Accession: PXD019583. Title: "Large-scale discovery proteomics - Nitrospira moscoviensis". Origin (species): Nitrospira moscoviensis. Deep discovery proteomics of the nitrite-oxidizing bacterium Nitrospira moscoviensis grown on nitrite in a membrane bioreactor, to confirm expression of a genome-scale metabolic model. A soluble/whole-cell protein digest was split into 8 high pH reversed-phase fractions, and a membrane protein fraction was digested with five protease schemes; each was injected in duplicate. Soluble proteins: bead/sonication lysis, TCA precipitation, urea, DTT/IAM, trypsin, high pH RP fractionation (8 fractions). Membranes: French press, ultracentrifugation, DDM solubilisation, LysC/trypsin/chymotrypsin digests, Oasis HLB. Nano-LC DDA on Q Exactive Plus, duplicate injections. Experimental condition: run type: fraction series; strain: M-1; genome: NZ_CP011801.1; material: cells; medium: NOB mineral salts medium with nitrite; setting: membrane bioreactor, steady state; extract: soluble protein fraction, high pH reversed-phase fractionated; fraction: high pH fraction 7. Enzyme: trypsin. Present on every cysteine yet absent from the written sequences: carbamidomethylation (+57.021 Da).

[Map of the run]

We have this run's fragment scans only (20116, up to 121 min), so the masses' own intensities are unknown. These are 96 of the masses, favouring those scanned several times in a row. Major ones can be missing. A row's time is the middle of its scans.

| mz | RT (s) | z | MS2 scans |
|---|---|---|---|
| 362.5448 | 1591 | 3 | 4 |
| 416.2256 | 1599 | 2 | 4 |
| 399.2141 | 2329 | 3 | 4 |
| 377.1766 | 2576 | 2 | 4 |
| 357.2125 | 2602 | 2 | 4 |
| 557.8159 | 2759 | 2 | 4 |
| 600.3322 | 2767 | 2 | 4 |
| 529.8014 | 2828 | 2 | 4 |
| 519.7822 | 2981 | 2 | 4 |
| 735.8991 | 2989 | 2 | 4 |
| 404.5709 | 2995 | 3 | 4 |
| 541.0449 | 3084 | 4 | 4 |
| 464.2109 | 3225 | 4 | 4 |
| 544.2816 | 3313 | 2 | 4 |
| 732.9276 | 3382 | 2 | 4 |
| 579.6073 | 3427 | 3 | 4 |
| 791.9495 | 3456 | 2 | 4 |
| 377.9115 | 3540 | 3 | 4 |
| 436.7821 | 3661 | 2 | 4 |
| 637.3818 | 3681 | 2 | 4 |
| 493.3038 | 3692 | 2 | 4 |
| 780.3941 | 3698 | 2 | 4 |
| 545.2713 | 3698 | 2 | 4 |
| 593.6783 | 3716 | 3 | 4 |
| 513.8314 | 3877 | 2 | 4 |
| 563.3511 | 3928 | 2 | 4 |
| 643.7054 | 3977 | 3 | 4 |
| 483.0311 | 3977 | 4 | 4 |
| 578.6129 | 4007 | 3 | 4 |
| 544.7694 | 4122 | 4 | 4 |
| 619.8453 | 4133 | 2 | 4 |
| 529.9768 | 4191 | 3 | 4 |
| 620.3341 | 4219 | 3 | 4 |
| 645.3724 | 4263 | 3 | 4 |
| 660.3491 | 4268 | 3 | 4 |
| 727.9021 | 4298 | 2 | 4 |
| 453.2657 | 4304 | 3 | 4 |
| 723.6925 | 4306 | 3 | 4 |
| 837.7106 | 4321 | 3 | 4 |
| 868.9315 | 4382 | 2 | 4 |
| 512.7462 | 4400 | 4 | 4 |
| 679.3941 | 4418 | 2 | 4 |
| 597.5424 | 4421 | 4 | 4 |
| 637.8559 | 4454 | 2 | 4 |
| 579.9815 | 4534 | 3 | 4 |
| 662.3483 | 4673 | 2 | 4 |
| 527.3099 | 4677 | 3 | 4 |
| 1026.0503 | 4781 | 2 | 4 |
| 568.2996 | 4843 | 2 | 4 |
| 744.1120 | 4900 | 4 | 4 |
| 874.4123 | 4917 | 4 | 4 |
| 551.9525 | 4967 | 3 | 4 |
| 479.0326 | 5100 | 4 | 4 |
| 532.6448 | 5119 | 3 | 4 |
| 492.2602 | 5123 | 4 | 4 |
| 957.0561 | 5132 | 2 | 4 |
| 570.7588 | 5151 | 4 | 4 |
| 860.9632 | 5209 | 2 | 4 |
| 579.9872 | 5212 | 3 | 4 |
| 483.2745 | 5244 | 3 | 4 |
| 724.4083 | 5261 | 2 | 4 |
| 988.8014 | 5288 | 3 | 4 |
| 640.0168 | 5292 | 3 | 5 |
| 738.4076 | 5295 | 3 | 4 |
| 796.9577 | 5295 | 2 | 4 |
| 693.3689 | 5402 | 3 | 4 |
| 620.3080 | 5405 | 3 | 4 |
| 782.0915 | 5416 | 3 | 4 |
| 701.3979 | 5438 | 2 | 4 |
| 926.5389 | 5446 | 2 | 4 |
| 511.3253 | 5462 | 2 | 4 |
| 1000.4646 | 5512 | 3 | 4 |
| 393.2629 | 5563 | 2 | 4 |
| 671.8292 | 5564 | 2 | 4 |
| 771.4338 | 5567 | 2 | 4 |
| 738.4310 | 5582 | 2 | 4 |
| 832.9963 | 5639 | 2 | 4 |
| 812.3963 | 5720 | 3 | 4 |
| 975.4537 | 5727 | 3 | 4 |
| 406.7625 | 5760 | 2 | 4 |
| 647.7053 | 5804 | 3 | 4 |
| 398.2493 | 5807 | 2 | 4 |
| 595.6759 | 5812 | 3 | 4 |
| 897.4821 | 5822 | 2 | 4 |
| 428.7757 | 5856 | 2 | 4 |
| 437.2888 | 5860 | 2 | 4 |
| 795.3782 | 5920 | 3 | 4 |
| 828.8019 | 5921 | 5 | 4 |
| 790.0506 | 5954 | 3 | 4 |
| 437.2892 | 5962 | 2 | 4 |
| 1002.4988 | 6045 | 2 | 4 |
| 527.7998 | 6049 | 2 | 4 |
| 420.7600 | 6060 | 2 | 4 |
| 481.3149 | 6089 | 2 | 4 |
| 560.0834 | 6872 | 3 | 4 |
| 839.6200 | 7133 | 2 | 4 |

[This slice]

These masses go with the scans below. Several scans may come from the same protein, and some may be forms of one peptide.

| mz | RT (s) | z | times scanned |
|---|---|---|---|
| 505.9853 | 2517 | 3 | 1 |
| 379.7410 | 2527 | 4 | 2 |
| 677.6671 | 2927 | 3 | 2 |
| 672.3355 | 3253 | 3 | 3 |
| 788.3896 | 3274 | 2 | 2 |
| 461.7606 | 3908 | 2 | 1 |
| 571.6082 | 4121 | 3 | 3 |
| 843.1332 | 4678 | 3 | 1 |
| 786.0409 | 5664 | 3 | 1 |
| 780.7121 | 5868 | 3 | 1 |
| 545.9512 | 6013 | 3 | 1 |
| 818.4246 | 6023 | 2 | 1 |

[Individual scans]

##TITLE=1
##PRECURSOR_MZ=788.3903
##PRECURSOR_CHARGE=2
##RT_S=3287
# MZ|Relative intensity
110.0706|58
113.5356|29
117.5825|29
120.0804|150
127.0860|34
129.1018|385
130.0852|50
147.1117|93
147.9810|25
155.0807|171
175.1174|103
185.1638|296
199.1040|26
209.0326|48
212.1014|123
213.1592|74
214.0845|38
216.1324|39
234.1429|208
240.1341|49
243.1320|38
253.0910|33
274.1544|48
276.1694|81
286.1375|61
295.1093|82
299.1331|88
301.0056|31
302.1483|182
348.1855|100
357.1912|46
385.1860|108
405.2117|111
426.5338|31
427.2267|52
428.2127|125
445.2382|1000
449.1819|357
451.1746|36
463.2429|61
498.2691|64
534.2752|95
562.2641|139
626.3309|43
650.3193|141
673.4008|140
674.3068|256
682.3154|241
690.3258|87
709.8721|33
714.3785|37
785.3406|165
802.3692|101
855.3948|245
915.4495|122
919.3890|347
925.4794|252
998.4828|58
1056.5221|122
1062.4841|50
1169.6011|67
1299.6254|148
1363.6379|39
Putative peptide: VIPGFM[+15.9949]IQGGDPNSK
Posterior probability: 0.99
Other contenders: none in contention
Peak annotations: imm(F) 120.0804, int PG-CO 127.0860, y1-H2O 129.1018, y1-NH3 130.0852, y1 147.1117, int PG 155.0807, a2 185.1638, int PN 212.1014, b2 213.1592, y2-H2O 216.1324, y2 234.1429, int FM[+15.9949] 295.1093, int PNS 299.1331, int PGF 302.1483, y3 348.1855, y4-H2O 427.2267, y4-NH3 428.2127, y4 445.2382, int PGFM[+15.9949] 449.1819, int PGFM[+15.9949]I 562.2641, y13-CH4SO++ 650.3193, y7 674.3068, y13++ 682.3154, int PGFM[+15.9949]IQ 690.3258, y8-NH3 785.3406, y8 802.3692, y9 915.4495, y10-CH4SO 998.4828, y10 1062.4841, y13-CH4SO 1299.6254

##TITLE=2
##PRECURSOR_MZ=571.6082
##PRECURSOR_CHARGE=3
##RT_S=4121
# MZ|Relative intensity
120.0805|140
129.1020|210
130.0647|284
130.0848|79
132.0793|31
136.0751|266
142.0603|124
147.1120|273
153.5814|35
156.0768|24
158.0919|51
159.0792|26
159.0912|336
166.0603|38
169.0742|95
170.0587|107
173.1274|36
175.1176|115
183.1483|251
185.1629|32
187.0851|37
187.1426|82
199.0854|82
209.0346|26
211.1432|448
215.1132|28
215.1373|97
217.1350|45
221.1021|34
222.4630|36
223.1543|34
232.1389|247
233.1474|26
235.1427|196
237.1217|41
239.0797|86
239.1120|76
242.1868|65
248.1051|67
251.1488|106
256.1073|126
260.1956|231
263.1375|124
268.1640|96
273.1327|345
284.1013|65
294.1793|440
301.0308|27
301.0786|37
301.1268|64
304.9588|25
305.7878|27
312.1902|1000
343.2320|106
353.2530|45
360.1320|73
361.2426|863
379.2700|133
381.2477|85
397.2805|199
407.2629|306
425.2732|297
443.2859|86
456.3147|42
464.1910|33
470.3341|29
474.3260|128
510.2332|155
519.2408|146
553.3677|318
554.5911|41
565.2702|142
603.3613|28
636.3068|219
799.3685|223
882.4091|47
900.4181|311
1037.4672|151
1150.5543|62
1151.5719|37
Putative peptide: NWYVIHTYAGFEGR
Posterior probability: 0.98
Other contenders: none in contention
Peak annotations: imm(F) 120.0805, imm(Y) 136.0751, y1-NH3 158.0919, imm(W) 159.0912, y1 175.1176, y2-NH3 215.1132, y2 232.1389, a2 273.1327, b2-NH3 284.1013, b2 301.1268, b3 464.1910, y9-H2O++ 510.2332, y9++ 519.2408, y5 565.2702, y6 636.3068, y7 799.3685, y8-H2O 882.4091, y8 900.4181, y9 1037.4672, y10 1150.5543

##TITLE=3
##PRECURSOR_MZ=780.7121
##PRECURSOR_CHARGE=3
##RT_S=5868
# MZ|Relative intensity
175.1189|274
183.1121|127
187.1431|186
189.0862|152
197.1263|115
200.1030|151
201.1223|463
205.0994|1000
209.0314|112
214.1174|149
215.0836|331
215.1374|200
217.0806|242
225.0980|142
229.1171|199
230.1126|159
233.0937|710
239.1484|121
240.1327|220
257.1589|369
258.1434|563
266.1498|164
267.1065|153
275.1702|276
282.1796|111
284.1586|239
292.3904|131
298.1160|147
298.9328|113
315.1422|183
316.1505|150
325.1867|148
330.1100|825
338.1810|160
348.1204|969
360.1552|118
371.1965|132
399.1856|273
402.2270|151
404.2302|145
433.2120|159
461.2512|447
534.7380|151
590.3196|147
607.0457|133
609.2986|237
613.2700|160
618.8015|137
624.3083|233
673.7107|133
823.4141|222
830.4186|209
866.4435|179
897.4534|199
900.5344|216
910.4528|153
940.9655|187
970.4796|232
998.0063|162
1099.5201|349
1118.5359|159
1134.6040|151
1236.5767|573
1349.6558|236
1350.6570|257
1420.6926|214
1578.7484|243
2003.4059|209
Putative peptide: MTDLSTLTQLHEFAQYWQK
Posterior probability: 0.99
Other contenders: none in contention
Peak annotations: int LS-H2O 183.1121, int TL-CO 187.1431, int ST 189.0862, int TL-H2O 197.1263, int AQ 200.1030, int LS 201.1223, a2 205.0994, b2-H2O 215.0836, int TL 215.1374, int TD 217.0806, int DL 229.1171, int TQ 230.1126, b2 233.0937, y2-H2O 257.1589, y2-NH3 258.1434, int HE 267.1065, y2 275.1702, int WQ 315.1422, int DLS 316.1505, b3-H2O 330.1100, b3 348.1204, y3 461.2512, y9++ 618.8015, y4 624.3083, y6 823.4141, y7 970.4796, y8 1099.5201, y9 1236.5767, y10 1349.6558, y10 isotope 1350.6570, y12 1578.7484

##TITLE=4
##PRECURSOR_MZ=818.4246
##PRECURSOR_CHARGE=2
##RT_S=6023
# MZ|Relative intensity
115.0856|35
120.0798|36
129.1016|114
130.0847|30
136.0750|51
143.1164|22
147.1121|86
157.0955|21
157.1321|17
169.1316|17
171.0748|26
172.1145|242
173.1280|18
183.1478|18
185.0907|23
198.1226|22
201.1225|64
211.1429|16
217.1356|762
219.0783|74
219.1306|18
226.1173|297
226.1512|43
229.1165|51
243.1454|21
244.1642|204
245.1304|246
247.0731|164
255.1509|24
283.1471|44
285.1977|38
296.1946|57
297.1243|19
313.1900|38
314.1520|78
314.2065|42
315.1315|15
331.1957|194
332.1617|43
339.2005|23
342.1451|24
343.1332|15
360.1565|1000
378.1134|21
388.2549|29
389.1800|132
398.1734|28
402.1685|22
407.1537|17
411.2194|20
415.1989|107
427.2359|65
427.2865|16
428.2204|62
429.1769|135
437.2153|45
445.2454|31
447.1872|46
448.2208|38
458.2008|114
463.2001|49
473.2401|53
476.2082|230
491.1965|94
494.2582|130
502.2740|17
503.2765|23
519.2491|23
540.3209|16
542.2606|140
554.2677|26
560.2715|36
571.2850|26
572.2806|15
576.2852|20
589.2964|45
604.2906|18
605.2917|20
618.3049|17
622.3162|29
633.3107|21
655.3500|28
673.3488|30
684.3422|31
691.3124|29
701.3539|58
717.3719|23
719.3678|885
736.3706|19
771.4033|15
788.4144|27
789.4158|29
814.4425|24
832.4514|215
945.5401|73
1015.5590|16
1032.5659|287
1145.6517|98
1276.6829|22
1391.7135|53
Putative peptide: MIDMLSLLPQYSPK
Posterior probability: 0.99
Other contenders: none in contention
Peak annotations: y1-H2O 129.1016, y1-NH3 130.0847, imm(Y) 136.0750, y1 147.1121, int SP-CO 157.0955, int LS-CO 173.1280, int LP-CO 183.1478, int SP 185.0907, int PQ-CO 198.1226, int LS 201.1225, int LP 211.1429, a2 217.1356, int DM-CO 219.0783, int PQ 226.1173, int ID 229.1165, y2 244.1642, b2 245.1304, int DM 247.0731, int LSL-H2O 296.1946, int LSL 314.2065, y3 331.1957, a3 332.1617, int LPQ 339.2005, b3-H2O 342.1451, b3 360.1565, int PQY 389.1800, int LSLL 427.2865, int MLSL 445.2454, int DMLS 447.1872, a4 463.2001, int IDML 473.2401, int PQYS 476.2082, b4 491.1965, y4 494.2582, y5-NH3 605.2917, y5 622.3162, b6 691.3124, y6-H2O 701.3539, y6 719.3678, y7-H2O 814.4425, y7 832.4514, y8 945.5401, y9 1032.5659, y10 1145.6517, y11 1276.6829, y12 1391.7135
Another precursor seems to contribute: KMDTFIHYAVGAAQMAVDDAGLK (3+), giving y4 388.2549, y5 503.2765, y6 618.3049, y7 717.3719, b6 736.3706, y8 788.4144

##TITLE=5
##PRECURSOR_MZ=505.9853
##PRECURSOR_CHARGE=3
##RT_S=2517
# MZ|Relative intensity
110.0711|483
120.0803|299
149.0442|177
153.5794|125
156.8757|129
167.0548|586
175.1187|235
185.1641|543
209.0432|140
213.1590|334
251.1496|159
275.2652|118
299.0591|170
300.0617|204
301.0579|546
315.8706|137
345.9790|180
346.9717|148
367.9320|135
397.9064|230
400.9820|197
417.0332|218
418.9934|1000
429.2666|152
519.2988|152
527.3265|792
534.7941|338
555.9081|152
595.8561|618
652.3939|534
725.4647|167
Putative peptide: VIIHTARPGIIIGR
Posterior probability: 0.90
Other contenders: none in contention
Peak annotations: imm(H) 110.0711, y1 175.1187, a2 185.1641, b2 213.1590, y10++ 527.3265, y11++ 595.8561, y12++ 652.3939, y7 725.4647

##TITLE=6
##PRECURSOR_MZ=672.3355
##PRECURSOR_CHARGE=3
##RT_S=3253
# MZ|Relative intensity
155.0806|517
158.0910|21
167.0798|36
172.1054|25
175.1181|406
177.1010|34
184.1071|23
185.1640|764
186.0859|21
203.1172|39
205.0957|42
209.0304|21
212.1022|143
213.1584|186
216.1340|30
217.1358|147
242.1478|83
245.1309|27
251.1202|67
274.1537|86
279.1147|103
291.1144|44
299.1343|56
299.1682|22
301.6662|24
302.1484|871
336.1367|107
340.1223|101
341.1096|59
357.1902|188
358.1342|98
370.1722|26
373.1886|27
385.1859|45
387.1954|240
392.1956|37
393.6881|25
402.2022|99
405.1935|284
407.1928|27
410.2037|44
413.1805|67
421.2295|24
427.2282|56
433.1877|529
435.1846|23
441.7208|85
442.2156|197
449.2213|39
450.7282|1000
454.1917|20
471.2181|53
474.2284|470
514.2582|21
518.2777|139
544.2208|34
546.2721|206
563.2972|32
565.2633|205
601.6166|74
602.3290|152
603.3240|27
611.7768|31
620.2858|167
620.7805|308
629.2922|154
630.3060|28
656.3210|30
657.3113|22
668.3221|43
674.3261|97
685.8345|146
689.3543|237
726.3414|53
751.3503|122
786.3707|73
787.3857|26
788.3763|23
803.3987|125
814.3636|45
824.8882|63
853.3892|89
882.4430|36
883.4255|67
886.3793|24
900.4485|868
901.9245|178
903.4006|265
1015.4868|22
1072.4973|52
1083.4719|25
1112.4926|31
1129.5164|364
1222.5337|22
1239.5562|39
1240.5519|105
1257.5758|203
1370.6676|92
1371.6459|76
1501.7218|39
Putative peptide: VIPGFMIQGGDPNSKSPDR
Posterior probability: 0.99
Other contenders: none in contention
Peak annotations: int PG 155.0806, y1-NH3 158.0910, y1 175.1181, int GF-CO 177.1010, int PN-CO 184.1071, a2 185.1640, int QG 186.0859, int GF 205.0957, int PN 212.1022, b2 213.1584, int SK 216.1340, int MI-CO 217.1358, int IQ 242.1478, int MI 245.1309, int FM-CO 251.1202, int FM 279.1147, int PNS 299.1343, int IQG 299.1682, y5++ 301.6662, int PGF 302.1484, int GFM 336.1367, int QGGD 358.1342, y3-NH3 370.1722, int MIQ 373.1886, y3 387.1954, int FMI 392.1956, y7-NH3++ 393.6881, y7++ 402.2022, int PNSK 427.2282, int PGFM 433.1877, y8-H2O++ 441.7208, y8-NH3++ 442.2156, int GFMI 449.2213, y8++ 450.7282, y4 474.2284, int PNSKS 514.2582, int PGFMI 546.2721, y11++ 565.2633, y17+++ 601.6166, y5 602.3290, y12-H2O++ 620.2858, y12-NH3++ 620.7805, y12++ 629.2922, int PGFMIQ 674.3261, y13++ 685.8345, y6 689.3543, y14++ 751.3503, y7-NH3 786.3707, y7 803.3987, y15++ 824.8882, y8-H2O 882.4430, y8-NH3 883.4255, y8 900.4485, y17++ 901.9245, y10 1072.4973, y11-NH3 1112.4926, y11 1129.5164, y12-H2O 1239.5562, y12-NH3 1240.5519, y12 1257.5758, y13 1370.6676

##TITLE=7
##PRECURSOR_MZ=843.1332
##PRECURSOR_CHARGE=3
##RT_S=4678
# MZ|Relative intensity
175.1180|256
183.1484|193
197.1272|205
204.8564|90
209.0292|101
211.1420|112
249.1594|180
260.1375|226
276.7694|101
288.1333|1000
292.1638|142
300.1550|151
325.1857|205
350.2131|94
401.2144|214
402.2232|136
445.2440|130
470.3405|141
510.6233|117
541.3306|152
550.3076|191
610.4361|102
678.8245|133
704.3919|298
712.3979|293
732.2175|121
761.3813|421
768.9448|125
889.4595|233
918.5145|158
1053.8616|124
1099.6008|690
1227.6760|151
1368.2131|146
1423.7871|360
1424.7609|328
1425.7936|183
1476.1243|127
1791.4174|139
Putative peptide: TWIYKGELLPVQPLKAESALDR
Posterior probability: 0.90
Other contenders: none in contention
Peak annotations: y1 175.1180, int LP-CO 183.1484, int PV 197.1272, int LP 211.1420, a2 260.1375, b2 288.1333, int YK 292.1638, int GEL 300.1550, int PVQ 325.1857, b3 401.2144, y8++ 445.2440, y10++ 550.3076, y13++ 712.3979, y7 761.3813, y14++ 768.9448, y8 889.4595, y17++ 918.5145, y10 1099.6008, y11 1227.6760, y13 1423.7871

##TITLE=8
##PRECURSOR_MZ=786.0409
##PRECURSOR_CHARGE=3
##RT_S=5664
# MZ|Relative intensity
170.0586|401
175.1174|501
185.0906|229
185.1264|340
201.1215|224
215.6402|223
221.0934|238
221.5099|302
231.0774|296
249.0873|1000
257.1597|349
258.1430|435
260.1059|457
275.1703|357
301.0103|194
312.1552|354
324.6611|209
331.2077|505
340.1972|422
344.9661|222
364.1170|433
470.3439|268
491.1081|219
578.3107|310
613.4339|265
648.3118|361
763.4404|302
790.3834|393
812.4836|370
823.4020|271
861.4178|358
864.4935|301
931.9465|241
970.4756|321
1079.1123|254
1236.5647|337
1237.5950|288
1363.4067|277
Against scan 3, this peptide measures about 15.99 Da heavier. The peaks in common include that scan's y2, y6, y7 and y9. Moved by the same mass: scan 3's b2 to 249.0873, b3 to 364.1170.
Putative peptide: M[+15.9949]TDLSTLTQLHEFAQYWQK
Posterior probability: 0.90
Other contenders: none in contention
Peak annotations: b2-CH4SO 185.0906, a2 221.0934, b2-H2O 231.0774, b2 249.0873, y2-H2O 257.1597, y2-NH3 258.1430, y2 275.1703, b3 364.1170, y6 823.4020, b8-H2O 861.4178, y15-NH3++ 931.9465, y7 970.4756, y9 1236.5647

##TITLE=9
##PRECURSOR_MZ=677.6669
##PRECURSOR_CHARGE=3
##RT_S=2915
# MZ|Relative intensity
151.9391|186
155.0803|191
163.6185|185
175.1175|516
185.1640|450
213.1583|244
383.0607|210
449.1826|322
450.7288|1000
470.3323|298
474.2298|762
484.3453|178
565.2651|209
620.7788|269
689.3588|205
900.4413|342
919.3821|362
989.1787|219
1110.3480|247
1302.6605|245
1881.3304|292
Compared with scan 6, the neutral mass is about 15.99 Da heavier. Recurring here: that scan's b2, y1, y4, y6, y8, y8++ and y11++.
Putative peptide: VIPGFM[+15.9949]IQGGDPNSKSPDR
Posterior probability: 0.90
Other contenders: none in contention
Peak annotations: int PG 155.0803, y1 175.1175, a2 185.1640, b2 213.1583, int PGFM[+15.9949] 449.1826, y8++ 450.7288, y4 474.2298, y11++ 565.2651, y12-NH3++ 620.7788, y6 689.3588, y8 900.4413

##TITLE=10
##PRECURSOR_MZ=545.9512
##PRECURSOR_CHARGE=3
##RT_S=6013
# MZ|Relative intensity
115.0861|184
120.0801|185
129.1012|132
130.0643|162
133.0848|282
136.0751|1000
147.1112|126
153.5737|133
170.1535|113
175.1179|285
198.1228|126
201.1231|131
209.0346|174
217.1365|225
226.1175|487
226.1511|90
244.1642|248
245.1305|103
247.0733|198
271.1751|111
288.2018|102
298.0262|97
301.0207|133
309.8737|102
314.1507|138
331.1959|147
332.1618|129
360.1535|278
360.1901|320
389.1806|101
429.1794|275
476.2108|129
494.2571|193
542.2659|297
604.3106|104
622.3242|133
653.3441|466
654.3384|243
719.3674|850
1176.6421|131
The same neutral mass as scan 4, in a different charge state and at about the same time. Recurring here: that scan's b2, b3, y1, y2, y3, y4, y5 and y6.
Putative peptide: MIDMLSLLPQYSPK
Posterior probability: 0.99
Other contenders: none in contention
Peak annotations: y1-H2O 129.1012, imm(Y) 136.0751, y1 147.1112, int PQ-CO 198.1228, int LS 201.1231, a2 217.1365, int PQ 226.1175, y2 244.1642, b2 245.1305, int DM 247.0733, y3 331.1959, a3 332.1618, b3 360.1535, y6++ 360.1901, int PQY 389.1806, int PQYS 476.2108, y4 494.2571, y5-H2O 604.3106, y5 622.3242, y6 719.3674

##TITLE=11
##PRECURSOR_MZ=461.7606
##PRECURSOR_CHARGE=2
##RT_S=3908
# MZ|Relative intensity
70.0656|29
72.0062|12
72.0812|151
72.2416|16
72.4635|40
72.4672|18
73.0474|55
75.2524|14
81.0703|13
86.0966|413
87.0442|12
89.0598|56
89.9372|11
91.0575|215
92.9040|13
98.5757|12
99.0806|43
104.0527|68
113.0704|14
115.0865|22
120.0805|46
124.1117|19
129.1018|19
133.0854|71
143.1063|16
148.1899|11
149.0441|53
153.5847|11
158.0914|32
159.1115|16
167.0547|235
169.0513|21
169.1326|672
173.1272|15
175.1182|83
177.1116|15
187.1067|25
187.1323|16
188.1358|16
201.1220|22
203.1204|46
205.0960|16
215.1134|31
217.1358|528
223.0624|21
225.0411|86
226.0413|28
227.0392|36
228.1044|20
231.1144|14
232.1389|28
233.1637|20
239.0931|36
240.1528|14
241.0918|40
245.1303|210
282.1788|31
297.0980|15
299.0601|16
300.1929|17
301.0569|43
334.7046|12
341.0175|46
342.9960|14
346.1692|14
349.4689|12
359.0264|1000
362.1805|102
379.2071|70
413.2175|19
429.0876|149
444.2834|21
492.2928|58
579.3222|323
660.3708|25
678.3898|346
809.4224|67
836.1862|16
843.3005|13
Putative peptide: LMVSIFGR
Posterior probability: 0.99
Other contenders: none in contention
Peak annotations: imm(V) 72.0812, imm(L/I) 86.0966, imm(M) 104.0527, imm(F) 120.0805, y1-NH3 158.0914, int VS-CO 159.1115, int SI-CO 173.1272, y1 175.1182, int VS 187.1067, int SI 201.1220, int MV-CO 203.1204, int FG 205.0960, y2-NH3 215.1134, a2 217.1358, int MV 231.1144, y2 232.1389, b2 245.1303, int VSI-H2O 282.1788, int VSI 300.1929, y3-NH3 362.1805, y3 379.2071, b4-H2O 413.2175, y4 492.2928, y5 579.3222, y6 678.3898, y7 809.4224

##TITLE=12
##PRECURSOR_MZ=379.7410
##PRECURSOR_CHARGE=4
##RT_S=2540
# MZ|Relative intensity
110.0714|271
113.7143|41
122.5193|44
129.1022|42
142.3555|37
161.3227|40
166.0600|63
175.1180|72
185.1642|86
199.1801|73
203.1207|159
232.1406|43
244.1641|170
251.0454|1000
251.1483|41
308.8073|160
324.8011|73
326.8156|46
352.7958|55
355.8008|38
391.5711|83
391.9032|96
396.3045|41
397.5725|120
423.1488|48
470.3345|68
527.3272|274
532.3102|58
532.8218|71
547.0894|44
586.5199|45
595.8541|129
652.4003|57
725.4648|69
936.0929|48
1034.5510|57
Same neutral mass as scan 5, at another charge and at about the same time. The peaks in common include that scan's y1, y7, y10++, y11++ and y12++.
Putative peptide: VIIHTARPGIIIGR
Posterior probability: 0.90
Other contenders: none in contention
Peak annotations: imm(H) 110.0714, y1 175.1180, a2 185.1642, y2 232.1406, y11+++ 397.5725, y10++ 527.3272, y11++ 595.8541, y12++ 652.4003, y7 725.4648

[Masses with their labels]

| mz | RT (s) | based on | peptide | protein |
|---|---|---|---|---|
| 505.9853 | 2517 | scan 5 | VIIHTARPGIIIGR | rpsC |
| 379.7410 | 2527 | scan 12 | VIIHTARPGIIIGR | rpsC |
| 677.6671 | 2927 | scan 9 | VIPGFM[+15.9949]IQGGDPNSKSPDR | ppiB |
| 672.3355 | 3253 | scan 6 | VIPGFMIQGGDPNSKSPDR | ppiB |
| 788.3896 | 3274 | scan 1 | VIPGFM[+15.9949]IQGGDPNSK | ppiB |
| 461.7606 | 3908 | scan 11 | LMVSIFGR | nusG |
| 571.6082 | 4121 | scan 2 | NWYVIHTYAGFEGR | nusG |
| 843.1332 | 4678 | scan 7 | TWIYKGELLPVQPLKAESALDR | rpsC |
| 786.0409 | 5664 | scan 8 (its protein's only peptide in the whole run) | M[+15.9949]TDLSTLTQLHEFAQYWQK | def (rests on one peptide) |
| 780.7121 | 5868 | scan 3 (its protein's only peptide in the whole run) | MTDLSTLTQLHEFAQYWQK | def (rests on one peptide) |
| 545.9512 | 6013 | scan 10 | MIDMLSLLPQYSPK | rpoZ |
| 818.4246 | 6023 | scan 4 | MIDMLSLLPQYSPK | rpoZ |

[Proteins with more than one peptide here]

- Scans 1, 6 and 9: 2 peptides of Peptidyl-prolyl cis-trans isomerase (ppiB, A0A0K2GAE0). These scans cover residues 57-75 of its 169 residues.
- Scans 2 and 11: 2 peptides of Transcription termination/antitermination protein NusG (nusG, A0A0K2G9J3). These scans cover residues 4-17 and 157-164 of its 178 residues.
- Scans 5, 7 and 12: 2 peptides of Small ribosomal subunit protein uS3 (rpsC, A0A0K2G9M2). These scans cover residues 65-78 and 199-220 of its 223 residues.